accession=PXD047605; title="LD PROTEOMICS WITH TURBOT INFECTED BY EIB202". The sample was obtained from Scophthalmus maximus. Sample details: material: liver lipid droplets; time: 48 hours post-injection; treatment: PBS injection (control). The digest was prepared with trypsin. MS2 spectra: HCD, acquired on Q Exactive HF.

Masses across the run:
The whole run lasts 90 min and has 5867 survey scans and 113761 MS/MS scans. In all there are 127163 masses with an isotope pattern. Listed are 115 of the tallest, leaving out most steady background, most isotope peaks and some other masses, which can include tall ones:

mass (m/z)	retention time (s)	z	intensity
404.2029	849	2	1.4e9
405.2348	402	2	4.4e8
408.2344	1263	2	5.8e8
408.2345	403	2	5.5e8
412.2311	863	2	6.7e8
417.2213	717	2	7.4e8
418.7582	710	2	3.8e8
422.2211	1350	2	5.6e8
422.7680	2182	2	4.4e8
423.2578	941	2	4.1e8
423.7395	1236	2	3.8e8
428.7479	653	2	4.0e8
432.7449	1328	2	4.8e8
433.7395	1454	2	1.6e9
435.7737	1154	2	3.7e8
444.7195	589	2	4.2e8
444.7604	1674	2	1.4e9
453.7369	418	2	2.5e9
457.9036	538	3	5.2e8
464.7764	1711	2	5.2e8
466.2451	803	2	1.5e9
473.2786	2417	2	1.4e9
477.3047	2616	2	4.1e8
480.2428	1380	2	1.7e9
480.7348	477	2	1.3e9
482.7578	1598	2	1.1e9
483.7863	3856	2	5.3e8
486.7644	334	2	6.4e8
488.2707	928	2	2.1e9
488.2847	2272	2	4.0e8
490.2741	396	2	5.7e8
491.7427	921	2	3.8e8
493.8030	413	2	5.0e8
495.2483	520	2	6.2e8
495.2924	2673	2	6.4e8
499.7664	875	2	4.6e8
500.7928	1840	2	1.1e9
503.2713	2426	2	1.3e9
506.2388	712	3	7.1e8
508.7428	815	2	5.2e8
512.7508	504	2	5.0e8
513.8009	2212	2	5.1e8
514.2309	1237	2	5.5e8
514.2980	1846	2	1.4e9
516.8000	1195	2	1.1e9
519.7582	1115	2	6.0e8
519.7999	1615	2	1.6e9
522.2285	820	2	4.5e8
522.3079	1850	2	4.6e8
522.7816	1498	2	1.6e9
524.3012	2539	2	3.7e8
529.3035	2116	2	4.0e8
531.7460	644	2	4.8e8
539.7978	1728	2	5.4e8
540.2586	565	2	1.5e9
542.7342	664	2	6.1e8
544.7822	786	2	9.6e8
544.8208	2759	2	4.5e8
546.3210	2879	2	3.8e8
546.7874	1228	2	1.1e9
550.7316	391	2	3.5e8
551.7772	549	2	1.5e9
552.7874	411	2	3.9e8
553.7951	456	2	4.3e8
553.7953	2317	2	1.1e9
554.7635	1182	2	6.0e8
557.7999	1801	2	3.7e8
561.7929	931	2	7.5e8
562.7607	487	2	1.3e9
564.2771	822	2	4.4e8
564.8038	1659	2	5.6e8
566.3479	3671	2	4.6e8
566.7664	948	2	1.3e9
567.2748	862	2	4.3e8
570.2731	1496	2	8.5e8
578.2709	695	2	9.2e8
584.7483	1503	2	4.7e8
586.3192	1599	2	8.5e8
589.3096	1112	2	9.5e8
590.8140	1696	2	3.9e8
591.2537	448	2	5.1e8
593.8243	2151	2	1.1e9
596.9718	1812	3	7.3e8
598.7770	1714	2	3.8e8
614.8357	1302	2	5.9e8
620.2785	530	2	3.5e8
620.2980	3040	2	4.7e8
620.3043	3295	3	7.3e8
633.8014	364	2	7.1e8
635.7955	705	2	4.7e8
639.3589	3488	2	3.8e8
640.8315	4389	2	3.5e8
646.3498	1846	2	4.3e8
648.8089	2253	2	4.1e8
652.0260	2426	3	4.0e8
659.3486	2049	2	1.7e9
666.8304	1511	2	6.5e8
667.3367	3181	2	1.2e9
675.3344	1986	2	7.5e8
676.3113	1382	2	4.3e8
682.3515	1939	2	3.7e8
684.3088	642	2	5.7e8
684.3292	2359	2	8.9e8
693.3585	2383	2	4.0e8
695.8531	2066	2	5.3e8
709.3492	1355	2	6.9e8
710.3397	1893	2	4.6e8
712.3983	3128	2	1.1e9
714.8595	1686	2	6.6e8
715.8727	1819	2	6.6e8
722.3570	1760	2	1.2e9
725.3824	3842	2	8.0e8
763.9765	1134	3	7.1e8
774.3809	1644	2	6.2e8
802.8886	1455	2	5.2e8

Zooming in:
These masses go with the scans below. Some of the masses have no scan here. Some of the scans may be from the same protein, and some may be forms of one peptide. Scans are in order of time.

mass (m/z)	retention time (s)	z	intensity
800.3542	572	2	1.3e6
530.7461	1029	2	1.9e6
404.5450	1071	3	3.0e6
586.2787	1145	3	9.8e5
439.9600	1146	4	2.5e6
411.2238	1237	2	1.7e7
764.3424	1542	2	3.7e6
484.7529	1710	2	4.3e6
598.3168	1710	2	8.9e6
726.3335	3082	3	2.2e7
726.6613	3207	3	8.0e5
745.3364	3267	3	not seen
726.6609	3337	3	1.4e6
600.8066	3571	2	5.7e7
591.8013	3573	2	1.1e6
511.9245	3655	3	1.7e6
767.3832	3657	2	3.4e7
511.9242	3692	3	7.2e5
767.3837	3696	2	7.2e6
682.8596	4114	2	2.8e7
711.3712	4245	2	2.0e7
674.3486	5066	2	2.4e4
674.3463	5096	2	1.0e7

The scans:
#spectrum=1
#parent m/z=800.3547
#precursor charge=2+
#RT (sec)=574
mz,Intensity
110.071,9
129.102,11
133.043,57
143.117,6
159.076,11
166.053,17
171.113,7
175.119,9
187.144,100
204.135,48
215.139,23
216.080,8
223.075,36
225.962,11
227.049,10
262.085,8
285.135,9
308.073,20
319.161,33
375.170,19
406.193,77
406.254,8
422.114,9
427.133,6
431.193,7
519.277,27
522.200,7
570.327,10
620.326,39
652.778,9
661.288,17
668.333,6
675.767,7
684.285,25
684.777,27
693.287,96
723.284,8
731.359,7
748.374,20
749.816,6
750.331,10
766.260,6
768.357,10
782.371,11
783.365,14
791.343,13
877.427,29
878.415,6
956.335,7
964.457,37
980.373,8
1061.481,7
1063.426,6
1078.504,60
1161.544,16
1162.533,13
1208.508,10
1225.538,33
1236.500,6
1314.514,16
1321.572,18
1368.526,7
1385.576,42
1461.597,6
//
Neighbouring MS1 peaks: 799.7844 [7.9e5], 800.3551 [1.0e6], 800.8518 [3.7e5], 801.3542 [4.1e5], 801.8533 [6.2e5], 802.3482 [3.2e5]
Top hit: TLC[+57.0215]M[+15.9949]NSEQTLSDGK
Confidence in the match: almost certain, 99%
Peak identities: 187.144 -> a2; 693.287 -> y12++; 406.193 -> y4; 1078.504 -> y10; 133.043 -> immonium C(cam); 204.135 -> y2; 1385.576 -> y12; 620.326 -> y6; 964.457 -> y9; 319.161 -> y3; 1225.538 -> y11; 877.427 -> y8; 684.777 -> y12-NH3++; 519.277 -> y5; 684.285 -> y12-H2O++; 215.139 -> b2; 308.073 -> int(C[+57.0215]M[+15.9949]); 375.170 -> b3; 1321.572 -> y12-CH4SO; 661.288 -> y12-CH4SO++; 1161.544 -> y11-CH4SO; 791.343 -> prec-H2O++; 129.102 -> y1-H2O; 768.357 -> prec-CH4SO++; 1208.508 -> y11-NH3; 422.114 -> int(C[+57.0215]M[+15.9949]N); 980.373 -> b8; 723.284 -> b6; 262.085 -> int(M[+15.9949]N); 1061.481 -> y10-NH3; 731.359 -> y7-NH3; 522.200 -> b4; 1063.426 -> b9-H2O

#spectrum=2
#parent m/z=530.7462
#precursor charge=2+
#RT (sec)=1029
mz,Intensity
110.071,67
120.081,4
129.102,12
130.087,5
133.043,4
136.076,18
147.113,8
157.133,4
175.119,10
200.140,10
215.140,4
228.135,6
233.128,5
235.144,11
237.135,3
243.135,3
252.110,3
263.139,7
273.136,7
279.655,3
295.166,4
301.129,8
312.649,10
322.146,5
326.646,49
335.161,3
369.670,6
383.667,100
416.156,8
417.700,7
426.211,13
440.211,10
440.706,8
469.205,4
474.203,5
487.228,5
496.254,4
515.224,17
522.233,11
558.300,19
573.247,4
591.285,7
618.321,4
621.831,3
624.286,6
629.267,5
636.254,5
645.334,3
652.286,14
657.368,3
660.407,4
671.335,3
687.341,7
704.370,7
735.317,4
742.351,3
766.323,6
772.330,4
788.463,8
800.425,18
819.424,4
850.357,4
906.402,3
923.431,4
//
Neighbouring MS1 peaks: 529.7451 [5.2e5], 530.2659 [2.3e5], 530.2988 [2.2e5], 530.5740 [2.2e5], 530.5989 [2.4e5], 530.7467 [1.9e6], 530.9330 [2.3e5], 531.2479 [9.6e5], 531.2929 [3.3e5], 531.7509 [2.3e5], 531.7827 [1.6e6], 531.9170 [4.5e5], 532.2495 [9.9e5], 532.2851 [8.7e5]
Top hit: HYDVHNLY
Confidence in the match: almost certain, 99%
Peak identities: 383.667 -> b6++; 110.071 -> immonium H; 326.646 -> b5++; 136.076 -> immonium Y; 515.224 -> b4; 652.286 -> b5; 522.233 -> prec-NH3++; 440.211 -> b7++; 200.140 -> int(NL-CO); 416.156 -> b3; 301.129 -> b2; 273.136 -> a2; 766.323 -> b6; 624.286 -> a5; 228.135 -> int(NL); 487.228 -> a4; 923.431 -> y7; 295.166 -> y2; 906.402 -> y7-NH3; 645.334 -> y5; 237.135 -> int(VH); 742.351 -> y6-H2O; 252.110 -> int(HN)

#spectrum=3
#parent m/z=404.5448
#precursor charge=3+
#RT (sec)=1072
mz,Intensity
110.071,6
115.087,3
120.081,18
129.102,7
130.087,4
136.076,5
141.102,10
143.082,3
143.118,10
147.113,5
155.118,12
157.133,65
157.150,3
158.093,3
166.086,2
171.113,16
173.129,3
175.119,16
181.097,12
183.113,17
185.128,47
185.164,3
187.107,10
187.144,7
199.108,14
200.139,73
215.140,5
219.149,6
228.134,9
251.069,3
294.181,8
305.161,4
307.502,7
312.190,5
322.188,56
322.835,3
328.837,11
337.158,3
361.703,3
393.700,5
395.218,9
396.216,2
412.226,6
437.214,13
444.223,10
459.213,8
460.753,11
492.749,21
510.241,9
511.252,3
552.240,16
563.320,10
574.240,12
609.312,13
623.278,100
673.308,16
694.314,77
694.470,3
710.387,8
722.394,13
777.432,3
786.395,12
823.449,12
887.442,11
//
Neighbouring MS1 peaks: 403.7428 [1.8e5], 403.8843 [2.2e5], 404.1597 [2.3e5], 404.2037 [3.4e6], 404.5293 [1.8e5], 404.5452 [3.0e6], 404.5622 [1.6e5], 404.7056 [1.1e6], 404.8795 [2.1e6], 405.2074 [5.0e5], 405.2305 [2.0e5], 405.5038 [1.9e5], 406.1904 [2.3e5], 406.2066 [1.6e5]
Top hit: NLPTLVDHM[+15.9949]R
Confidence in the match: almost certain, 99%
Peak identities: 200.139 -> a2; 492.749 -> y8++; 175.119 -> y1; 673.308 -> y5; 722.394 -> y6-CH4SO; 609.312 -> y5-CH4SO; 574.240 -> y4; 786.395 -> y6; 328.837 -> y8+++; 460.753 -> y8-CH4SO++; 887.442 -> y7; 444.223 -> y7++; 395.218 -> y3-CH4SO; 510.241 -> y4-CH4SO; 228.134 -> b2; 294.181 -> int(LPT-H2O); 459.213 -> y3; 412.226 -> y7-CH4SO++; 110.071 -> immonium H; 312.190 -> int(LPT); 393.700 -> y6++; 305.161 -> y5-CH4SO++; 361.703 -> y6-CH4SO++; 337.158 -> y5++; 158.093 -> y1-NH3
Probable co-eluting peptide: LAADDFR (2+), giving 185.128 -> b2; 322.188 -> y2; 437.214 -> y3; 552.240 -> y4; 623.278 -> y5; 694.314 -> y6

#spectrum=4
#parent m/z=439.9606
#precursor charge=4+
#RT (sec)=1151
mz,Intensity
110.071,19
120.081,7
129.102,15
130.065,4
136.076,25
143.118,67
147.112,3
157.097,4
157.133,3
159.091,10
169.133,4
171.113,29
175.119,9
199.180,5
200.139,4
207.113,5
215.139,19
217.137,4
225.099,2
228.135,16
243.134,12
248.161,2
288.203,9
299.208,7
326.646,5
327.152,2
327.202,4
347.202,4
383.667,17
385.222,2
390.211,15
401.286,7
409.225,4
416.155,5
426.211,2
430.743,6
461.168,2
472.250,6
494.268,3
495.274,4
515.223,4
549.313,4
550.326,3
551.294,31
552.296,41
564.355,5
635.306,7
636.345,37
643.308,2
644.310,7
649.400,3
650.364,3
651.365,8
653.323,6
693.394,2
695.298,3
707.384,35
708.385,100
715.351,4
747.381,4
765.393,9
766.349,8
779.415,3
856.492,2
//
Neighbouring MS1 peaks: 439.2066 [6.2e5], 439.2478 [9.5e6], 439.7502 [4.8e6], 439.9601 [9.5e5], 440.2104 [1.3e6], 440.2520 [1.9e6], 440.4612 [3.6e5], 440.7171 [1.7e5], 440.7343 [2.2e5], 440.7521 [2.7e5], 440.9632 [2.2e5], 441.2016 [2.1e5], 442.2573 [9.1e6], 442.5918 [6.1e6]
Against scan 2, this peptide measures about 696.34 Da heavier. The peaks in common include that scan's b3, b4, b5++ and b6++.
Top hit: HYDVHNLYGWSHTK
Confidence in the match: highly likely, 90%
Peak identities: 136.076 -> immonium Y; 110.071 -> immonium H; 383.667 -> b6++; 129.102 -> y1-H2O; 159.091 -> immonium W; 472.250 -> y4; 416.155 -> b3; 326.646 -> b5++; 715.351 -> y6; 515.223 -> b4; 147.112 -> y1; 248.161 -> y2; 385.222 -> y3

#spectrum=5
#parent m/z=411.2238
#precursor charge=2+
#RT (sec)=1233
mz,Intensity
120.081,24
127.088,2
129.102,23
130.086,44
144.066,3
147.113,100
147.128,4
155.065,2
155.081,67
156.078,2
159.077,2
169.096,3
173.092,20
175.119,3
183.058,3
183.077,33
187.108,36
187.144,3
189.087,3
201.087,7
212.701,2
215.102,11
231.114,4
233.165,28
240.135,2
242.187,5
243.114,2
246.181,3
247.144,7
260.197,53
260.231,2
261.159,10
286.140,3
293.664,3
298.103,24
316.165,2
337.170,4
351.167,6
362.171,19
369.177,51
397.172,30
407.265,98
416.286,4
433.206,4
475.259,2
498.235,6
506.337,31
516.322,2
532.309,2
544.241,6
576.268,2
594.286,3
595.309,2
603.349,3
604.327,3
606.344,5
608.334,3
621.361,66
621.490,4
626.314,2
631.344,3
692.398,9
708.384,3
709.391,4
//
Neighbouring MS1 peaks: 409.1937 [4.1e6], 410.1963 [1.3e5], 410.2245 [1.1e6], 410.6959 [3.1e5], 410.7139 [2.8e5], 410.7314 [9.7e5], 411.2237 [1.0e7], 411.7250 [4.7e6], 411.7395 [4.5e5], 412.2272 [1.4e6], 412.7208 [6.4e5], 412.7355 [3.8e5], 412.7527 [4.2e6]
Top hit: EADVFIK
Confidence in the match: almost certain, 98%
Peak identities: 147.113 -> y1; 407.265 -> y3; 621.361 -> y5; 260.197 -> y2; 130.086 -> y1-NH3; 187.108 -> int(DV-CO); 183.077 -> b2-H2O; 506.337 -> y4; 397.172 -> b4-H2O; 233.165 -> int(FI-CO); 298.103 -> b3-H2O; 120.081 -> immonium F; 129.102 -> y1-H2O; 173.092 -> a2; 362.171 -> int(DVF); 215.102 -> int(DV); 261.159 -> int(FI); 692.398 -> y6; 201.087 -> b2; 247.144 -> int(VF); 544.241 -> b5-H2O; 242.187 -> y2-H2O; 433.206 -> int(ADVF); 603.349 -> y5-H2O; 286.140 -> int(ADV); 475.259 -> int(DVFI)

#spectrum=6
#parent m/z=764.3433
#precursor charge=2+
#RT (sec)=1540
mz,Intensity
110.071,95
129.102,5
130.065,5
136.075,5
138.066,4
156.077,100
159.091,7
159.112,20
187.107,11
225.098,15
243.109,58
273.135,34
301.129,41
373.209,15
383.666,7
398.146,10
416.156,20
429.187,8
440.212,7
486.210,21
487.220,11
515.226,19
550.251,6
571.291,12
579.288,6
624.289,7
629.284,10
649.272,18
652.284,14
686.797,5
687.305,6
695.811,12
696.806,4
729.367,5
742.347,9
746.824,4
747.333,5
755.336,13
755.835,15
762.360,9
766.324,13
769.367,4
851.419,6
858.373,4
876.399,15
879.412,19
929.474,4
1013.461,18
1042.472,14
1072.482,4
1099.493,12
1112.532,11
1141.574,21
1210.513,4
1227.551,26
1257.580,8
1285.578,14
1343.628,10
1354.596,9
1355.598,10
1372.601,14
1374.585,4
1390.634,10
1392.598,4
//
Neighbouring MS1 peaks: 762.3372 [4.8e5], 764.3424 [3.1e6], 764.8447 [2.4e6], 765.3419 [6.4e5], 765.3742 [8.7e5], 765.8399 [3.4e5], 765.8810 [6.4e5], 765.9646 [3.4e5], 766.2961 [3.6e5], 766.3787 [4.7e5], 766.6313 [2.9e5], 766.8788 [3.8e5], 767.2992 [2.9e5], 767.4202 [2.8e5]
Relative to scan 4, the neutral mass is about 229.14 Da lighter. Shared peaks include that scan's b3, b4 and b6++. Shifted by that mass: scan 4's y3 to 156.077 (y1 here), y4 to 243.109 (y2 here), y6 to 486.210 (y4 here).
Top hit: HYDVHNLYGWSH
Confidence in the match: almost certain, 99%
Peak identities: 156.077 -> y1; 110.071 -> immonium H; 243.109 -> y2; 301.129 -> b2; 273.135 -> a2; 1227.551 -> y10; 486.210 -> y4; 416.156 -> b3; 879.412 -> b7; 515.226 -> b4; 1013.461 -> y8; 649.272 -> y5; 225.098 -> y2-H2O; 755.835 -> prec-NH3++; 876.399 -> y7; 1372.601 -> b11; 1285.578 -> b10; 652.284 -> b5; 1042.472 -> b8; 766.324 -> b6; 755.336 -> prec-H2O++; 695.811 -> y11++; 1099.493 -> b9; 1112.532 -> y9; 1390.634 -> y11; 398.146 -> b3-H2O; 1355.598 -> b11-H2O isotope; 762.360 -> y6; 1354.596 -> b11-H2O; 1257.580 -> a10; 429.187 -> y3; 440.212 -> b7++; 159.091 -> immonium W; 624.289 -> a5; 383.666 -> b6++; 550.251 -> b9++; 687.305 -> y11-NH3++; 851.419 -> a7; 686.797 -> b11++; 136.075 -> immonium Y; 138.066 -> y1-H2O; 1210.513 -> y10-NH3

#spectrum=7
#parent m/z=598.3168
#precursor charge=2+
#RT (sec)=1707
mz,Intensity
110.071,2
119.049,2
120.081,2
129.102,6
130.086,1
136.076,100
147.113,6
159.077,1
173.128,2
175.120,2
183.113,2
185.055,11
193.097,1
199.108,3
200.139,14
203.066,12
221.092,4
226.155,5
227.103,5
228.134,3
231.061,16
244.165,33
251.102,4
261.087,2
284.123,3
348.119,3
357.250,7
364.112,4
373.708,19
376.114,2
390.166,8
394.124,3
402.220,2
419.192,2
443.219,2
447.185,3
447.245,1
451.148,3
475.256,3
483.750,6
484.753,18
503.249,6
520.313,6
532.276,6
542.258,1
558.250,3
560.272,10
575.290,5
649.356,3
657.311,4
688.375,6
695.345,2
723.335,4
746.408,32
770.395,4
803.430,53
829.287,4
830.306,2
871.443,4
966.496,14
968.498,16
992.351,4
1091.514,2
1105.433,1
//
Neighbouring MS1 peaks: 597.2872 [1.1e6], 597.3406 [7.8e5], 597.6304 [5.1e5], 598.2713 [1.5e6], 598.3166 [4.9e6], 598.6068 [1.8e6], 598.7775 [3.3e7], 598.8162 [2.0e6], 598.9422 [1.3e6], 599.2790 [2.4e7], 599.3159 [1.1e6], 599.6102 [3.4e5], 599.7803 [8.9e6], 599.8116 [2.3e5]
Against scan 3, the neutral mass is about 15.99 Da lighter. The peaks in common include scan 3's b2 and y1. Moved by the same mass: that scan's y3 to 443.219, y4 to 558.250, y5 to 657.311, y6 to 770.395, y7 to 871.443.
Top hit: NLPTLVDHMR
Confidence in the match: highly likely, 90%
Peak identities: 484.753 -> y8++; 968.498 -> y8; 200.139 -> a2; 871.443 -> y7; 770.395 -> y6; 657.311 -> y5; 558.250 -> y4; 228.134 -> b2; 443.219 -> y3; 175.120 -> y1; 110.071 -> immonium H
Probable co-eluting peptide: DDYGPEYLPK (2+), giving 147.113 -> y1; 231.061 -> b2; 244.165 -> y2; 357.250 -> y3; 394.124 -> b3; 451.148 -> b4; 520.313 -> y4; 649.356 -> y5; 746.408 -> y6; 803.430 -> y7; 966.496 -> y8

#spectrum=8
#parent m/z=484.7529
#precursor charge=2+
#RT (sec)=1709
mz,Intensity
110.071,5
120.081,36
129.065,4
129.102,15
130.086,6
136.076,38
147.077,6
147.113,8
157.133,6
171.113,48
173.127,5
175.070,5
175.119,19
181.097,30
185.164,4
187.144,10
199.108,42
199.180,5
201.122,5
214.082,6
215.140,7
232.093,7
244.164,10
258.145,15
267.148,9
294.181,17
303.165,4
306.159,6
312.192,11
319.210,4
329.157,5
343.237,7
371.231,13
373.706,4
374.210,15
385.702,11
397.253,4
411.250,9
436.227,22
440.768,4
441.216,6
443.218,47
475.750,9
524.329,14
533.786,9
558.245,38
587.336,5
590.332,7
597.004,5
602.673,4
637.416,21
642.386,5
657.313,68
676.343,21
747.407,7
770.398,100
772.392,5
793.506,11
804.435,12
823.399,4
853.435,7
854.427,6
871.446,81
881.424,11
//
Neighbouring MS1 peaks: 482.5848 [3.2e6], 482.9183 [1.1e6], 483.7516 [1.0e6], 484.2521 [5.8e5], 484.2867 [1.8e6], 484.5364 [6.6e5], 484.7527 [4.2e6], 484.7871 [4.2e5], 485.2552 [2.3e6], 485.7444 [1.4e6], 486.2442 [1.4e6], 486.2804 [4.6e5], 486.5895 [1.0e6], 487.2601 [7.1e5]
Against scan 7, the neutral mass is about 227.13 Da lighter. The two peak together, so the shorter may have broken off the longer in the ion source. The peaks in common include that scan's y1, y3, y4, y5, y6 and y7.
Top hit: PTLVDHMR
Confidence in the match: almost certain, 99%
Peak identities: 770.398 -> y6; 871.446 -> y7; 657.313 -> y5; 171.113 -> a2; 443.218 -> y3; 199.108 -> b2; 558.245 -> y4; 181.097 -> b2-H2O; 436.227 -> y7++; 175.119 -> y1; 294.181 -> b3-H2O; 312.192 -> b3; 385.702 -> y6++; 187.144 -> int(TL-CO); 475.750 -> prec-H2O++; 215.140 -> int(TL); 853.435 -> y7-H2O; 854.427 -> y7-NH3; 306.159 -> y2; 110.071 -> immonium H; 329.157 -> y5++

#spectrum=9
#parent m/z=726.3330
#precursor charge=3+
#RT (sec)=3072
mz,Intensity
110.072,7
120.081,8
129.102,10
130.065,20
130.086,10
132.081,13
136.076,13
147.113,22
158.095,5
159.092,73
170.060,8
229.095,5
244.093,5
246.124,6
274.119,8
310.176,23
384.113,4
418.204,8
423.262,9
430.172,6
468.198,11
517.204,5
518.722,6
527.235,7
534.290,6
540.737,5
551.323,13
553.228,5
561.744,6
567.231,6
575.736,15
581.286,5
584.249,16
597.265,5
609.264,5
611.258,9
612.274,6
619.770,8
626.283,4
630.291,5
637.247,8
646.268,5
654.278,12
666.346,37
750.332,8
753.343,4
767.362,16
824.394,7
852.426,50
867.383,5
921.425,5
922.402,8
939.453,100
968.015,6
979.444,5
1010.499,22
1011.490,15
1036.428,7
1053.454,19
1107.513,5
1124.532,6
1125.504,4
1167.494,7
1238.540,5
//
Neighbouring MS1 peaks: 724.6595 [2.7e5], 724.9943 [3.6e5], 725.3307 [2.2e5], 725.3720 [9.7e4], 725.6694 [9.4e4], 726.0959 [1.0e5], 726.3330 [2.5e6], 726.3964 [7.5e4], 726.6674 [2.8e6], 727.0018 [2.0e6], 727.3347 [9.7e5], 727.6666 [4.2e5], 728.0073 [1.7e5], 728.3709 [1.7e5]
Top hit: WSGHWLGDNNASWDQLYK
Confidence in the match: almost certain, 99%
Peak identities: 939.453 -> y7; 159.092 -> immonium W; 852.426 -> y6; 666.346 -> y5; 310.176 -> y2; 147.113 -> y1; 1010.499 -> y8; 1053.454 -> b9; 584.249 -> b10++; 767.362 -> b6; 575.736 -> b10-NH3++; 136.076 -> immonium Y; 551.323 -> y4; 654.278 -> b5; 468.198 -> b4; 130.086 -> y1-NH3; 129.102 -> y1-H2O; 611.258 -> b11-NH3++; 423.262 -> y3; 418.204 -> y6-NH3++; 274.119 -> b2; 619.770 -> b11++; 1167.494 -> b10; 1036.428 -> b9-NH3; 527.235 -> b9++; 824.394 -> b7; 110.072 -> immonium H; 518.722 -> b9-NH3++; 1124.532 -> y9; 430.172 -> int(WDQ); 246.124 -> a2; 534.290 -> y4-NH3; 1238.540 -> b11; 229.095 -> int(NN); 244.093 -> int(DQ); 1107.513 -> y9-NH3; 517.204 -> int(SWDQ); 626.283 -> a5

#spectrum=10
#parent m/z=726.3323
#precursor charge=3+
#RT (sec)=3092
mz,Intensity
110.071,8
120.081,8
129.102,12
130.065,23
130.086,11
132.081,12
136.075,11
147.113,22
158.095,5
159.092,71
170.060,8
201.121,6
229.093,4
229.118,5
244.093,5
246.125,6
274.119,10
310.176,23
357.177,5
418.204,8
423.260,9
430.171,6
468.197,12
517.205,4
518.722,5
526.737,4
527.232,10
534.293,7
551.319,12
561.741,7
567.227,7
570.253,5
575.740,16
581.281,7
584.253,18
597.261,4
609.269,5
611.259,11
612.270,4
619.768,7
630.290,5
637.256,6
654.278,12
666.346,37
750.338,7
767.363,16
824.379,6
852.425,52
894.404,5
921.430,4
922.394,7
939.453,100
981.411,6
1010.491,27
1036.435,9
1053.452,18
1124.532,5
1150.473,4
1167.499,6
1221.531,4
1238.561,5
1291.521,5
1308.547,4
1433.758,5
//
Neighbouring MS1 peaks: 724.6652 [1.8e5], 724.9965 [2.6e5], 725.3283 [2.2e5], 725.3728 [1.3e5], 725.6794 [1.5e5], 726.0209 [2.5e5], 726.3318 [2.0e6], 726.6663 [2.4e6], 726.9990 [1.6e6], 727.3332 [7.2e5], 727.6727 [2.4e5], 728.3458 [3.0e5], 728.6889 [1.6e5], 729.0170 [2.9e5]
The same precursor as scan 9 and at about the same time. The peaks in common include that scan's y2, y3, y4, y5, y6, y7, y8 and y9.
Top hit: WSGHWLGDNNASWDQLYK
Confidence in the match: almost certain, 99%
Peak identities: 939.453 -> y7; 159.092 -> immonium W; 852.425 -> y6; 666.346 -> y5; 1010.491 -> y8; 310.176 -> y2; 147.113 -> y1; 1053.452 -> b9; 584.253 -> b10++; 575.740 -> b10-NH3++; 767.363 -> b6; 551.319 -> y4; 468.197 -> b4; 129.102 -> y1-H2O; 654.278 -> b5; 136.075 -> immonium Y; 130.086 -> y1-NH3; 611.259 -> b11-NH3++; 274.119 -> b2; 527.232 -> b9++; 1036.435 -> b9-NH3; 423.260 -> y3; 418.204 -> y6-NH3++; 110.071 -> immonium H; 534.293 -> y4-NH3; 619.768 -> b11++; 1167.499 -> b10; 824.379 -> b7; 430.171 -> int(WDQ); 246.125 -> a2; 357.177 -> int(DQL); 518.722 -> b9-NH3++; 244.093 -> int(DQ); 1124.532 -> y9; 517.205 -> int(SWDQ); 1150.473 -> b10-NH3; 1308.547 -> b12-NH3; 229.093 -> int(NN)

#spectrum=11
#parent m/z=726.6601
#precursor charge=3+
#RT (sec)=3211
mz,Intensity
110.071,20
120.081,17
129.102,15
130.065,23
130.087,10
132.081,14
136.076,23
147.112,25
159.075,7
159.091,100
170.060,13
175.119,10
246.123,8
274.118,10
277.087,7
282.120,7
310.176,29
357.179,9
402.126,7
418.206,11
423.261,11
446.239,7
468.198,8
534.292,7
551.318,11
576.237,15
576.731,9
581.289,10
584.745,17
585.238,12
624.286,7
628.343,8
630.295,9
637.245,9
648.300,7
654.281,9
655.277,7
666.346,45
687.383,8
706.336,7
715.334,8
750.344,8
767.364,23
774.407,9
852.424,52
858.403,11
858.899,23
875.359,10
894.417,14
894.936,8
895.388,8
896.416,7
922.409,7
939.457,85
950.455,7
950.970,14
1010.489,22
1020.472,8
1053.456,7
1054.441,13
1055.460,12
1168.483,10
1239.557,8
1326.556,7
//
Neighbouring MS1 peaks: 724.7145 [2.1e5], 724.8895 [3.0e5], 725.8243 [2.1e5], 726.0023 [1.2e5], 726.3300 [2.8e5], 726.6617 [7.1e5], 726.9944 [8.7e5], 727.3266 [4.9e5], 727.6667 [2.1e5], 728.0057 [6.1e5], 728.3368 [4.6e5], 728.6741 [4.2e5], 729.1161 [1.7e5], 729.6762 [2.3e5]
Compared with scan 9, the neutral mass is about 0.98 Da heavier. The peaks in common include scan 9's y1, y2, y3, y4, y5, y6, y7 and y8. Shifted by that mass, divided by the ion's charge: scan 9's b9 to 1054.441, b10 to 1168.483, b10++ to 584.745.
Top hit: WSGHWLGDN[+0.9840]NASWDQLYK
Confidence in the match: about even, 60%
Could also be: WSGHWLGDNN[+0.9840]ASWDQLYK, less likely, 35%
Positional isomers that this scan does not fully resolve.
Peak identities (best match): 159.091 -> immonium W; 939.457 -> y7; 852.424 -> y6; 666.346 -> y5; 310.176 -> y2; 147.112 -> y1; 136.076 -> immonium Y; 767.364 -> b6; 1010.489 -> y8; 110.071 -> immonium H; 584.745 -> b10++; 129.102 -> y1-H2O; 576.237 -> b10-NH3++; 1054.441 -> b9; 423.261 -> y3; 418.206 -> y6-NH3++; 551.318 -> y4; 274.118 -> b2; 130.087 -> y1-NH3; 1168.483 -> b10; 654.281 -> b5; 357.179 -> int(DQL); 468.198 -> b4; 246.123 -> a2; 1239.557 -> y10; 282.120 -> int(SGH); 159.075 -> int(AS); 534.292 -> y4-NH3; 402.126 -> int(GDN[+0.9840]N); 1326.556 -> b12

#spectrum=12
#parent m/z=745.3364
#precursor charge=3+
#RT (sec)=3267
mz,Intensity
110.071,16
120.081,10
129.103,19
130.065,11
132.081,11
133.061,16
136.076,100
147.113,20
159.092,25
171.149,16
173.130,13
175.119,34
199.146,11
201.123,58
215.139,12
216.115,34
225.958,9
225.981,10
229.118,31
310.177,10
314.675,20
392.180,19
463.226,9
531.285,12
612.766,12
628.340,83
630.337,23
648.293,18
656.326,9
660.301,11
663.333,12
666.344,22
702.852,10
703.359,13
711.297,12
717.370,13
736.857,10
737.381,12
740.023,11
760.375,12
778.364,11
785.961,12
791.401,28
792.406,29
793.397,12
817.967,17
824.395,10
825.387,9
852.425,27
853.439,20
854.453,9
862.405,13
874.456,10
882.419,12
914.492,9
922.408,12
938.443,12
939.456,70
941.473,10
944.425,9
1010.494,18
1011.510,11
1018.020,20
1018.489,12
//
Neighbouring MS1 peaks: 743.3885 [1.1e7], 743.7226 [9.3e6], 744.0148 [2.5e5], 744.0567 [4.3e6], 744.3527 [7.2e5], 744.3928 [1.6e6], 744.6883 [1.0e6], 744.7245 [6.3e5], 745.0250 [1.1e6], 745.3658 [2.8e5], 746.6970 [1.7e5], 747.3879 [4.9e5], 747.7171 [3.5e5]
Top hit: [+57.0215]-WSGHWLGDNNASWDQLYK
Confidence in the match: less likely, 30%
Could also be: WSGH[+57.0215]WLGDNNASWDQLYK, less likely, 5%
Positional isomers that this scan does not fully resolve.
Peak identities (best match): 136.076 -> immonium Y; 939.456 -> y7; 216.115 -> a1; 852.425 -> y6; 159.092 -> immonium W; 666.344 -> y5; 147.113 -> y1; 129.103 -> y1-H2O; 1010.494 -> y8; 648.293 -> b11++; 110.071 -> immonium H; 612.766 -> b10++; 711.297 -> b5; 824.395 -> b6; 310.177 -> y2

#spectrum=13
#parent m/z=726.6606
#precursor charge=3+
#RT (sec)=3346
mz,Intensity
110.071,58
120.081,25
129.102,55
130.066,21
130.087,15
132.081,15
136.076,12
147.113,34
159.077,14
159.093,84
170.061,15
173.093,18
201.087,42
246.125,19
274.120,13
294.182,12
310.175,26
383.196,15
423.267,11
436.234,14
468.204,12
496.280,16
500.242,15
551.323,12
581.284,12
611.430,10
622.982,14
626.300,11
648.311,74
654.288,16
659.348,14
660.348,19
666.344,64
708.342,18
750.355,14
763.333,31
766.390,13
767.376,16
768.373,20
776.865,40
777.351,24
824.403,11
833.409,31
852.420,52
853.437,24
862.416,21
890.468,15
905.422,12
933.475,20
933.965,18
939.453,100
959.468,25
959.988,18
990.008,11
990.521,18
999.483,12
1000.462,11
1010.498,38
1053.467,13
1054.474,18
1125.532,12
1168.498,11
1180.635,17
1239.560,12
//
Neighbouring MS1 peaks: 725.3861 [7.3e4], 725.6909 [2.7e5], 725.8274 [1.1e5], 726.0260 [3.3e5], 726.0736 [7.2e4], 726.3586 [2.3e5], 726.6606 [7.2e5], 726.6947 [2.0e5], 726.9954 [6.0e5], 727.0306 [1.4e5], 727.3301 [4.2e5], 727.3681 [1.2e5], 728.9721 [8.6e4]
Against scan 9, this peptide measures about 0.98 Da heavier. Shared peaks include that scan's y1, y2, y3, y4, y5, y6, y7 and y8. Moved by the same mass: scan 9's b10 to 1168.498, y9 to 1125.532.
Top hit: WSGHWLGDNN[+0.9840]ASWDQLYK
Confidence in the match: almost certain, 98%
Peak identities: 939.453 -> y7; 159.093 -> immonium W; 666.344 -> y5; 110.071 -> immonium H; 129.102 -> y1-H2O; 852.420 -> y6; 1010.498 -> y8; 147.113 -> y1; 310.175 -> y2; 246.125 -> a2; 654.288 -> b5; 767.376 -> b6; 130.087 -> y1-NH3; 159.077 -> int(AS); 1053.467 -> b9; 274.120 -> b2; 468.204 -> b4; 136.076 -> immonium Y; 1239.560 -> y10; 1125.532 -> y9; 551.323 -> y4; 423.267 -> y3; 1168.498 -> b10; 824.403 -> b7

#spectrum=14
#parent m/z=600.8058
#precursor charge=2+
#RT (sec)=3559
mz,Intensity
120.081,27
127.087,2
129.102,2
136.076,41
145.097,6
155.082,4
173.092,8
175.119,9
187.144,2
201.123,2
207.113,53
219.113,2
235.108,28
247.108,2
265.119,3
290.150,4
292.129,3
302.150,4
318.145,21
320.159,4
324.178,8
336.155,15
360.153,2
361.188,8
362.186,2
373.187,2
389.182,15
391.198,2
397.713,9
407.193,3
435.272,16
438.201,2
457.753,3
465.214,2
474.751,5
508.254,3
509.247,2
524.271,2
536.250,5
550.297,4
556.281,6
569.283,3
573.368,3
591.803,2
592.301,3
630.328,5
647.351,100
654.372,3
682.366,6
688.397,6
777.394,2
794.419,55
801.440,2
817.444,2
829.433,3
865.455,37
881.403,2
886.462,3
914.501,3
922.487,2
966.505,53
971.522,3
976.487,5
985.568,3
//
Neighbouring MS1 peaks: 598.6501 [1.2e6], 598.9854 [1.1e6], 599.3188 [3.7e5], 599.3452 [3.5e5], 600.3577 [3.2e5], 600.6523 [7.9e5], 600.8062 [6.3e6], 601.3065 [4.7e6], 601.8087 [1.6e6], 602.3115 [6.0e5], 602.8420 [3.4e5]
Top hit: AYTAFPDFLR
Confidence in the match: almost certain, 99%
Peak identities: 647.351 -> y5; 794.419 -> y6; 966.505 -> y8; 207.113 -> a2; 136.076 -> immonium Y; 865.455 -> y7; 235.108 -> b2; 120.081 -> immonium F; 318.145 -> b3-H2O; 435.272 -> y3; 389.182 -> b4-H2O; 336.155 -> b3; 175.119 -> y1; 397.713 -> y6++; 324.178 -> y5++; 173.092 -> int(TA); 145.097 -> int(TA-CO); 556.281 -> y9-H2O++; 630.328 -> y5-NH3; 474.751 -> y8-H2O++; 536.250 -> b5-H2O; 302.150 -> int(TAF-H2O); 550.297 -> y4; 320.159 -> int(TAF); 155.082 -> int(TA-H2O); 265.119 -> int(YT); 407.193 -> b4; 592.301 -> prec-H2O++ isotope; 247.108 -> int(YT-H2O); 591.803 -> prec-H2O++; 219.113 -> int(AF); 360.153 -> int(FPD); 777.394 -> y6-NH3

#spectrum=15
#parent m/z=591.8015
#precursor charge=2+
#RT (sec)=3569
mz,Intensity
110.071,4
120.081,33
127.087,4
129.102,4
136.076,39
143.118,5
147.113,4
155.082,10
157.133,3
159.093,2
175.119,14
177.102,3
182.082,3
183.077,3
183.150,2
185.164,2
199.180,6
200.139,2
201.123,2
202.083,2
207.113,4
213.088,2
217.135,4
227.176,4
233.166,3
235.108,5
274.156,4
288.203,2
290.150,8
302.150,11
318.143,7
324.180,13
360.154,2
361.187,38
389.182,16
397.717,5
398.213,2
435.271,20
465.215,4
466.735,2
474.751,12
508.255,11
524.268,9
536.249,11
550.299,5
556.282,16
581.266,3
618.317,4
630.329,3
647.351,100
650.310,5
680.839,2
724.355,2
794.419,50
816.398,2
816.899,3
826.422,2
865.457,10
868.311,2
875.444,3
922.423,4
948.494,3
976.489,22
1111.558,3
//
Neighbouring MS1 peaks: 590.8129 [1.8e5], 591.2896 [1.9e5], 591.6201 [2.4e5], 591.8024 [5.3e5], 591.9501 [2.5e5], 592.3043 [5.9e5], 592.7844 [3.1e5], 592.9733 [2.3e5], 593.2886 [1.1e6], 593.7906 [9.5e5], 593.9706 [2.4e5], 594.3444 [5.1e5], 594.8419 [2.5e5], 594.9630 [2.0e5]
Relative to scan 14, this peptide measures about 18.01 Da lighter. Shared peaks include scan 14's y1, y3, y4, y5, y5++, y6, y6++ and y7. Shifted by that mass: scan 14's b3 to 318.143, b4 to 389.182, y8 to 948.494.
Top hit: AYT[-18.0106]AFPDFLR
Confidence in the match: highly likely, 90%
Peak identities: 647.351 -> y5; 794.419 -> y6; 136.076 -> immonium Y; 361.187 -> a4; 120.081 -> immonium F; 435.271 -> y3; 556.282 -> y9++; 389.182 -> b4; 175.119 -> y1; 324.180 -> y5++; 474.751 -> y8++; 536.249 -> b5; 302.150 -> int(T[-18.0106]AF); 508.255 -> a5; 865.457 -> y7; 155.082 -> int(T[-18.0106]A); 290.150 -> a3; 318.143 -> b3; 397.717 -> y6++; 550.299 -> y4; 235.108 -> b2; 465.215 -> int(YT[-18.0106]AF); 207.113 -> a2; 127.087 -> int(T[-18.0106]A-CO); 630.329 -> y5-NH3; 948.494 -> y8; 1111.558 -> y9; 213.088 -> int(PD); 288.203 -> y2; 360.154 -> int(FPD)

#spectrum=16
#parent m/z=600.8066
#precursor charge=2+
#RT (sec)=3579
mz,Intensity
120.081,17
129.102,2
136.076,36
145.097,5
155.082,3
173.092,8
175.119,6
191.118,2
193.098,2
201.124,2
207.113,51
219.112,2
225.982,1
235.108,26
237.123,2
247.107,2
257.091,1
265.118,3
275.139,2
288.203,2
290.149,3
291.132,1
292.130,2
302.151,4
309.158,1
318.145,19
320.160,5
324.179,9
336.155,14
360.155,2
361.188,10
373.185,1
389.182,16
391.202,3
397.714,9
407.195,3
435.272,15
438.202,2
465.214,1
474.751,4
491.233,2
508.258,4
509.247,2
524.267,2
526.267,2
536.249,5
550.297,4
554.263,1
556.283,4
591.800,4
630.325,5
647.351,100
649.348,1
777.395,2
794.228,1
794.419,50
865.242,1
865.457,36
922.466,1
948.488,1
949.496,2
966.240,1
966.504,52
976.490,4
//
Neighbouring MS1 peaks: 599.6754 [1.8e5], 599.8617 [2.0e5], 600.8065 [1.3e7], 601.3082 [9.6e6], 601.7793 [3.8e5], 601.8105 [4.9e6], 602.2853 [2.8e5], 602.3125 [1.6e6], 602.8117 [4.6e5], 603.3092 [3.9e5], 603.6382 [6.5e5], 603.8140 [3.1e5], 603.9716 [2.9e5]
Same precursor as scan 14 and at about the same time. Recurring here: that scan's y3, y4, y5, y5++, y6, y6++, y7 and y8.
Top hit: AYTAFPDFLR
Confidence in the match: almost certain, 99%
Peak identities: 647.351 -> y5; 966.504 -> y8; 207.113 -> a2; 794.419 -> y6; 136.076 -> immonium Y; 865.457 -> y7; 235.108 -> b2; 318.145 -> b3-H2O; 120.081 -> immonium F; 389.182 -> b4-H2O; 435.272 -> y3; 336.155 -> b3; 397.714 -> y6++; 324.179 -> y5++; 173.092 -> int(TA); 175.119 -> y1; 145.097 -> int(TA-CO); 320.160 -> int(TAF); 536.249 -> b5-H2O; 630.325 -> y5-NH3; 556.283 -> y9-H2O++; 550.297 -> y4; 474.751 -> y8-H2O++; 591.800 -> prec-H2O++; 302.151 -> int(TAF-H2O); 155.082 -> int(TA-H2O); 407.195 -> b4; 265.118 -> int(YT); 219.112 -> int(AF); 288.203 -> y2; 247.107 -> int(YT-H2O); 526.267 -> a5; 191.118 -> int(AF-CO); 360.155 -> int(FPD); 237.123 -> int(YT-CO); 777.395 -> y6-NH3; 948.488 -> y8-H2O; 554.263 -> b5

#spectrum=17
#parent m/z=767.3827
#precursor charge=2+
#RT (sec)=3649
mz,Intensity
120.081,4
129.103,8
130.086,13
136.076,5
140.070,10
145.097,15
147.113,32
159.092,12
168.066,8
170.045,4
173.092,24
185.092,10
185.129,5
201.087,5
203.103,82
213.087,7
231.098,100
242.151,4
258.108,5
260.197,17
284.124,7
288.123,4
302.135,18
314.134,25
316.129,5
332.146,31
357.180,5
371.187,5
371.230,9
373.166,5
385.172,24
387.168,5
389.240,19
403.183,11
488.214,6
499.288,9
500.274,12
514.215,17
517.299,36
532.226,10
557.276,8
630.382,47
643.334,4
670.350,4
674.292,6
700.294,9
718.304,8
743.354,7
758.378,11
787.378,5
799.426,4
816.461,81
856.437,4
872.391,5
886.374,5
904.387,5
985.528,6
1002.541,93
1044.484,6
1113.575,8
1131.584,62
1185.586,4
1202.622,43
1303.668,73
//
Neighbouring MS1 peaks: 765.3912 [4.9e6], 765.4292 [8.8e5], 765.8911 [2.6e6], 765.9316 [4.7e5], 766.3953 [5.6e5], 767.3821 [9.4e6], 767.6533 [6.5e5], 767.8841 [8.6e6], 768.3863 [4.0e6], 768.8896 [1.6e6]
Top hit: TETAEWWLQEIK
Confidence in the match: almost certain, 99%
Peak identities: 231.098 -> b2; 1002.541 -> y7; 203.103 -> a2; 816.461 -> y6; 1303.668 -> y10; 1131.584 -> y8; 630.382 -> y5; 1202.622 -> y9; 517.299 -> y4; 147.113 -> y1; 332.146 -> b3; 314.134 -> b3-H2O; 385.172 -> b4-H2O; 173.092 -> int(TA); 389.240 -> y3; 302.135 -> int(ETA); 514.215 -> b5-H2O; 260.197 -> y2; 145.097 -> int(TA-CO); 130.086 -> y1-NH3; 159.092 -> immonium W; 500.274 -> y4-NH3; 403.183 -> b4; 758.378 -> prec-H2O++; 532.226 -> b5; 700.294 -> b6-H2O; 371.230 -> y3-H2O; 499.288 -> y4-H2O; 129.103 -> y1-H2O; 1113.575 -> y8-H2O; 557.276 -> int(WLQE); 718.304 -> b6; 284.124 -> int(ETA-H2O); 213.087 -> b2-H2O; 488.214 -> int(TAEW); 373.166 -> int(WW); 886.374 -> b7-H2O; 316.129 -> int(EW); 904.387 -> b7; 201.087 -> int(AE); 258.108 -> int(QE); 387.168 -> int(AEW); 242.151 -> int(LQ); 643.334 -> y10-H2O++; 1185.586 -> y9-NH3

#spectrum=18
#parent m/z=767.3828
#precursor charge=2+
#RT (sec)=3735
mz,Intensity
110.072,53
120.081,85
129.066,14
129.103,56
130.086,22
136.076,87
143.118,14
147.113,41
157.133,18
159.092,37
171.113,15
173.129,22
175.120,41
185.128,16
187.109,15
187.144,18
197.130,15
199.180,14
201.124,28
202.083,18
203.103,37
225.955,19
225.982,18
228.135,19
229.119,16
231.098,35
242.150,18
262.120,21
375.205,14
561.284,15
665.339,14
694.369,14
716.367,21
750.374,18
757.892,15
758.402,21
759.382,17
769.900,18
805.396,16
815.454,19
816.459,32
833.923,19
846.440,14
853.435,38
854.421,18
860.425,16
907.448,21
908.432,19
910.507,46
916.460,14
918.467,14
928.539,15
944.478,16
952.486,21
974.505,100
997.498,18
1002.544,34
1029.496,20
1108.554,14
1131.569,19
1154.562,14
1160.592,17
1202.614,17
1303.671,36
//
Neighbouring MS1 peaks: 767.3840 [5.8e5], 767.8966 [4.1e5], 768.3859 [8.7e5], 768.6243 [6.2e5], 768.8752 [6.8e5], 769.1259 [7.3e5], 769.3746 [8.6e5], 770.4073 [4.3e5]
The same precursor as scan 17. Shared peaks include that scan's b2, y1, y6, y7, y9 and y10.
Top hit: TETAEWWLQEIK
Confidence in the match: almost certain, 99%
Peak identities: 129.103 -> y1-H2O; 147.113 -> y1; 159.092 -> immonium W; 203.103 -> a2; 1303.671 -> y10; 231.098 -> b2; 1002.544 -> y7; 816.459 -> y6; 130.086 -> y1-NH3; 1202.614 -> y9

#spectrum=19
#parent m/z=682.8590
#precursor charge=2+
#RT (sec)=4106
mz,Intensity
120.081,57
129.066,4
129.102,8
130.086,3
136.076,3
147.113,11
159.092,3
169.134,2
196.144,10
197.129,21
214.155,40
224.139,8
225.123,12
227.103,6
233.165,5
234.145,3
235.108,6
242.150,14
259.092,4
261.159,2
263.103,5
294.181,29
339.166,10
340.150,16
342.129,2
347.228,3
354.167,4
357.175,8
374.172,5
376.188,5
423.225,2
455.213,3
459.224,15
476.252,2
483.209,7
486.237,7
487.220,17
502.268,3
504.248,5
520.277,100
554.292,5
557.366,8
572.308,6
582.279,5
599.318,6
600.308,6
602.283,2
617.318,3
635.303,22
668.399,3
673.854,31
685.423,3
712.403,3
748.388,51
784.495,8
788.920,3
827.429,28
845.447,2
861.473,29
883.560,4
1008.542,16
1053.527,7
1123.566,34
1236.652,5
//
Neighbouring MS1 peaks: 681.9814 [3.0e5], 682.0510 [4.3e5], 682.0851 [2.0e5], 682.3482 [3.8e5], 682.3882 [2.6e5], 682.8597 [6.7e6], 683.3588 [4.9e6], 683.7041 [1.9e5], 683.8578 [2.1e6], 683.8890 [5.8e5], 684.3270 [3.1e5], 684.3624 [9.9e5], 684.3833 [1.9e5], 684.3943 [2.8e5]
Top hit: QLDFILDPEFK
Confidence in the match: almost certain, 99%
Peak identities: 520.277 -> y4; 120.081 -> immonium F; 748.388 -> y6; 214.155 -> a2; 1123.566 -> y9; 673.854 -> prec-H2O++; 294.181 -> y2; 861.473 -> y7; 827.429 -> b7-H2O; 635.303 -> y5; 487.220 -> b4-NH3; 340.150 -> b3-NH3; 1008.542 -> y8; 242.150 -> b2; 225.123 -> b2-NH3; 147.113 -> y1; 339.166 -> b3-H2O; 129.102 -> y1-H2O; 224.139 -> b2-H2O; 357.175 -> b3; 1053.527 -> b9-H2O; 486.237 -> b4-H2O; 227.103 -> int(PE); 235.108 -> int(DF-CO); 600.308 -> b5-NH3; 599.318 -> b5-H2O; 504.248 -> b4; 263.103 -> int(DF); 374.172 -> int(PEF); 376.188 -> int(LDF); 1236.652 -> y10; 233.165 -> int(FI-CO); 712.403 -> b6-H2O; 455.213 -> int(LDPE); 130.086 -> y1-NH3; 502.268 -> y4-H2O; 476.252 -> a4; 423.225 -> y3; 845.447 -> b7; 342.129 -> int(DPE); 261.159 -> int(FI)

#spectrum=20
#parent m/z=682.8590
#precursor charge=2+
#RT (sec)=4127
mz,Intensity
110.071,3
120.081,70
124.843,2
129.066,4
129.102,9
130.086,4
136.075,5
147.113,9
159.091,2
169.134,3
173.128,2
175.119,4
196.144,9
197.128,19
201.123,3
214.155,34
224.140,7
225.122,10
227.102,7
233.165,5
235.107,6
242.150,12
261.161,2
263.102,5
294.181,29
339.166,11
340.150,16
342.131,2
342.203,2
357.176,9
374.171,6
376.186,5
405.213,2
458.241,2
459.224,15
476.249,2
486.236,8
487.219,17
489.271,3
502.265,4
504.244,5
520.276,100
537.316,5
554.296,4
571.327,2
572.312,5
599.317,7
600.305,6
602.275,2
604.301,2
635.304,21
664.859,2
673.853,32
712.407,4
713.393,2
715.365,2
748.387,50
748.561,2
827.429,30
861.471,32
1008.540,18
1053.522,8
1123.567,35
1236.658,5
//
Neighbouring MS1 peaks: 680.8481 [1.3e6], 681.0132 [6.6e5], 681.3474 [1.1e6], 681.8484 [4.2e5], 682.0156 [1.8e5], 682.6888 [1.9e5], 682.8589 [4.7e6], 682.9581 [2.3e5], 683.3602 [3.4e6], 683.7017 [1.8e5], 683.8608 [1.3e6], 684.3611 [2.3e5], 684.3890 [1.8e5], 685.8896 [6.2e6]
Same precursor as scan 19 and at about the same time. The peaks in common include that scan's y2, y4, y5, y6, y7, y8, y9 and y10.
Top hit: QLDFILDPEFK
Confidence in the match: almost certain, 99%
Peak identities: 520.276 -> y4; 120.081 -> immonium F; 748.387 -> y6; 1123.567 -> y9; 214.155 -> a2; 673.853 -> prec-H2O++; 861.471 -> y7; 827.429 -> b7-H2O; 294.181 -> y2; 635.304 -> y5; 1008.540 -> y8; 487.219 -> b4-NH3; 340.150 -> b3-NH3; 242.150 -> b2; 339.166 -> b3-H2O; 225.122 -> b2-NH3; 129.102 -> y1-H2O; 357.176 -> b3; 147.113 -> y1; 486.236 -> b4-H2O; 1053.522 -> b9-H2O; 227.102 -> int(PE); 224.140 -> b2-H2O; 599.317 -> b5-H2O; 374.171 -> int(PEF); 235.107 -> int(DF-CO); 600.305 -> b5-NH3; 233.165 -> int(FI-CO); 376.186 -> int(LDF); 263.102 -> int(DF); 1236.658 -> y10; 504.244 -> b4; 130.086 -> y1-NH3; 502.265 -> y4-H2O; 712.407 -> b6-H2O; 489.271 -> int(LDFI); 342.131 -> int(DPE); 405.213 -> y3-H2O; 476.249 -> a4; 261.161 -> int(FI); 713.393 -> b6-NH3; 342.203 -> int(ILD)

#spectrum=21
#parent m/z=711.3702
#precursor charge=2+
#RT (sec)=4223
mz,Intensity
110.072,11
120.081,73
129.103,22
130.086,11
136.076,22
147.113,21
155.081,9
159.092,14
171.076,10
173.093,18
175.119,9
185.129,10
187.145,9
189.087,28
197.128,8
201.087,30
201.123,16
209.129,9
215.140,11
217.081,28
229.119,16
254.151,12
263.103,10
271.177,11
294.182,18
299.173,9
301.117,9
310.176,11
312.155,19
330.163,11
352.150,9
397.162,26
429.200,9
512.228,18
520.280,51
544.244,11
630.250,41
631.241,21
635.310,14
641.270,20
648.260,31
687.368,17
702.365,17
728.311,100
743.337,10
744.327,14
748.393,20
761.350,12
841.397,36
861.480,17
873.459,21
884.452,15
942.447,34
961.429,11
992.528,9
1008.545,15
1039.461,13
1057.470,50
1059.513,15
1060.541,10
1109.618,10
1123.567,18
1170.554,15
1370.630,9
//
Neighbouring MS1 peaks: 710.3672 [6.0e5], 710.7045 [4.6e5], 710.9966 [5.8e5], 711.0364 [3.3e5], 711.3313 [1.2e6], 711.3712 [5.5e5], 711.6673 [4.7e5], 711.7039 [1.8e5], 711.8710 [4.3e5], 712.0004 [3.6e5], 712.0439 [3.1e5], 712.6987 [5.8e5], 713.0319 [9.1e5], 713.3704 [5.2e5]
Against scan 19, the neutral mass is about 57.02 Da heavier. Recurring here: that scan's y1, y2, y4, y5, y6, y7, y8 and y9. Shifted by that mass: scan 19's b2 to 299.173.
Top hit: [+57.0215]-QLDFILDPEFK
Confidence in the match: more likely than not, 70%
Peak identities: 120.081 -> immonium F; 520.280 -> y4; 129.103 -> y1-H2O; 147.113 -> y1; 748.393 -> y6; 294.182 -> y2; 1123.567 -> y9; 702.365 -> prec-H2O++; 861.480 -> y7; 884.452 -> b7-H2O; 1008.545 -> y8; 635.310 -> y5; 544.244 -> b4-NH3; 130.086 -> y1-NH3; 271.177 -> a2; 299.173 -> b2

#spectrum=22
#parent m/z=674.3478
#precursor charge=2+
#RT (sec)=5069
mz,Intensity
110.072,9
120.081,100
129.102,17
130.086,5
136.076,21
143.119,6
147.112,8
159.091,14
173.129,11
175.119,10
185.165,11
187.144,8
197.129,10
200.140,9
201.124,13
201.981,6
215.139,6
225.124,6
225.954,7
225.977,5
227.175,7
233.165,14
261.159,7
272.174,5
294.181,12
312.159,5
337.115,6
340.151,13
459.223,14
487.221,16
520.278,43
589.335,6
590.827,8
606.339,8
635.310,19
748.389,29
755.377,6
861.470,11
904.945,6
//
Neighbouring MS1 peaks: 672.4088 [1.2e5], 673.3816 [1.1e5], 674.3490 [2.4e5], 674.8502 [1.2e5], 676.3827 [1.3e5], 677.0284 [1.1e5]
Relative to scan 19, the neutral mass is about 17.02 Da lighter. The peaks in common include that scan's y1, y2, y4, y5, y6 and y7. Moved by the same mass: scan 19's b2 to 225.124, b3 to 340.151, b4 to 487.221.
Top hit: [-17.0265]-QLDFILDPEFK
Confidence in the match: almost certain, 99%
Peak identities: 120.081 -> immonium F; 520.278 -> y4; 748.389 -> y6; 635.310 -> y5; 129.102 -> y1-H2O; 487.221 -> b4; 233.165 -> int(FI-CO); 459.223 -> a4; 340.151 -> b3; 294.181 -> y2; 861.470 -> y7; 197.129 -> a2; 147.112 -> y1; 261.159 -> int(FI); 227.175 -> int(IL); 225.124 -> b2; 312.159 -> a3; 130.086 -> y1-NH3

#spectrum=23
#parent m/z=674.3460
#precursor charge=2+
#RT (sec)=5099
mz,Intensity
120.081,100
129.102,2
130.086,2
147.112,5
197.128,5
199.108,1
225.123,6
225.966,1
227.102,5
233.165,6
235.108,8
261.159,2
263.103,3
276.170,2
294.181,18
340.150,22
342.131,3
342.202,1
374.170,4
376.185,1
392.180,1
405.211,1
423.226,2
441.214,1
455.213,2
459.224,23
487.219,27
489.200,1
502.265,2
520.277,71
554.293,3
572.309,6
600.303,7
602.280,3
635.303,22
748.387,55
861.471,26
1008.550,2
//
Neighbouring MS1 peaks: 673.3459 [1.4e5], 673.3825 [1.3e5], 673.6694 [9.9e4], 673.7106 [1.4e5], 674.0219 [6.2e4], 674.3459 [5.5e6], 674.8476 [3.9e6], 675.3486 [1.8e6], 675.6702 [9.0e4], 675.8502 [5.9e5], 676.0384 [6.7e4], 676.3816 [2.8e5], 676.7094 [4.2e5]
Same precursor as scan 22 and at about the same time. Recurring here: that scan's b3, b4, y1, y2, y4, y5, y6 and y7.
Top hit: [-17.0265]-QLDFILDPEFK
Confidence in the match: almost certain, 99%
Peak identities: 120.081 -> immonium F; 520.277 -> y4; 748.387 -> y6; 487.219 -> b4; 861.471 -> y7; 459.224 -> a4; 635.303 -> y5; 340.150 -> b3; 294.181 -> y2; 235.108 -> int(DF-CO); 600.303 -> b5; 225.123 -> b2; 572.309 -> a5; 233.165 -> int(FI-CO); 227.102 -> int(PE); 197.128 -> a2; 147.112 -> y1; 374.170 -> int(PEF); 263.103 -> int(DF); 342.131 -> int(DPE); 502.265 -> y4-H2O; 130.086 -> y1-NH3; 261.159 -> int(FI); 423.226 -> y3; 129.102 -> y1-H2O; 455.213 -> int(LDPE); 276.170 -> y2-H2O; 405.211 -> y3-H2O; 199.108 -> int(PE-CO); 489.200 -> int(DPEF); 376.185 -> int(LDF); 342.202 -> int(ILD)

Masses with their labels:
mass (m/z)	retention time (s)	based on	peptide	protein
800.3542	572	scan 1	TLC[+57.0215]M[+15.9949]NSEQTLSDGK	alpha-glucosidase (A0A8D3C296)
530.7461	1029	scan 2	HYDVHNLY	alpha-glucosidase (A0A8D3C296)
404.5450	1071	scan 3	NLPTLVDHM[+15.9949]R	alpha-glucosidase (A0A8D3C296)
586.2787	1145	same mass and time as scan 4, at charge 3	HYDVHNLYGWSHTK	alpha-glucosidase (A0A8D3C296)
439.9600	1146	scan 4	HYDVHNLYGWSHTK	alpha-glucosidase (A0A8D3C296)
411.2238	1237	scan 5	EADVFIK	alpha-glucosidase (A0A8D3C296)
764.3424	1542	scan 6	HYDVHNLYGWSH	alpha-glucosidase (A0A8D3C296)
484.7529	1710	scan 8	PTLVDHMR	alpha-glucosidase (A0A8D3C296)
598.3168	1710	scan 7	NLPTLVDHMR	alpha-glucosidase (A0A8D3C296)
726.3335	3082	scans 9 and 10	WSGHWLGDNNASWDQLYK	alpha-glucosidase (A0A8D3C296)
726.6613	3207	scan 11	WSGHWLGDN[+0.9840]NASWDQLYK (site uncertain)	alpha-glucosidase (A0A8D3C296)
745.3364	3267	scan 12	[+57.0215]-WSGHWLGDNNASWDQLYK (only a guess)	alpha-glucosidase (A0A8D3C296), if the peptide is right
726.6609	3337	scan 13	WSGHWLGDNN[+0.9840]ASWDQLYK	alpha-glucosidase (A0A8D3C296)
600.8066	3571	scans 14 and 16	AYTAFPDFLR	alpha-glucosidase (A0A8D3C296)
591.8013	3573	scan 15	AYT[-18.0106]AFPDFLR	alpha-glucosidase (A0A8D3C296)
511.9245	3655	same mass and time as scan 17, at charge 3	TETAEWWLQEIK	alpha-glucosidase (A0A8D3C296)
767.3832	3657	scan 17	TETAEWWLQEIK	alpha-glucosidase (A0A8D3C296)
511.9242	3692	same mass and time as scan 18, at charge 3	TETAEWWLQEIK	alpha-glucosidase (A0A8D3C296)
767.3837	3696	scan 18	TETAEWWLQEIK	alpha-glucosidase (A0A8D3C296)
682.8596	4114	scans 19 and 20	QLDFILDPEFK	alpha-glucosidase (A0A8D3C296)
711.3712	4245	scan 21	[+57.0215]-QLDFILDPEFK (uncertain)	alpha-glucosidase (A0A8D3C296), if the peptide is right
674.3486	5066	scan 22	[-17.0265]-QLDFILDPEFK	alpha-glucosidase (A0A8D3C296)
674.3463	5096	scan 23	[-17.0265]-QLDFILDPEFK	alpha-glucosidase (A0A8D3C296)

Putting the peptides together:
- Scans 1, 2, 3, 4, 5, 6, 7, 8, 9, 10, 11, 13, 14, 15, 16, 17, 18, 19, 20, 22 and 23: 11 peptides of alpha-glucosidase (si, A0A8D3C296). These scans cover residues 1257-1277, 1307-1313, 1351-1372, 1429-1442, 1446-1459 and 1487-1504 of its 1825 residues. Scans 12 and 21 may belong here too.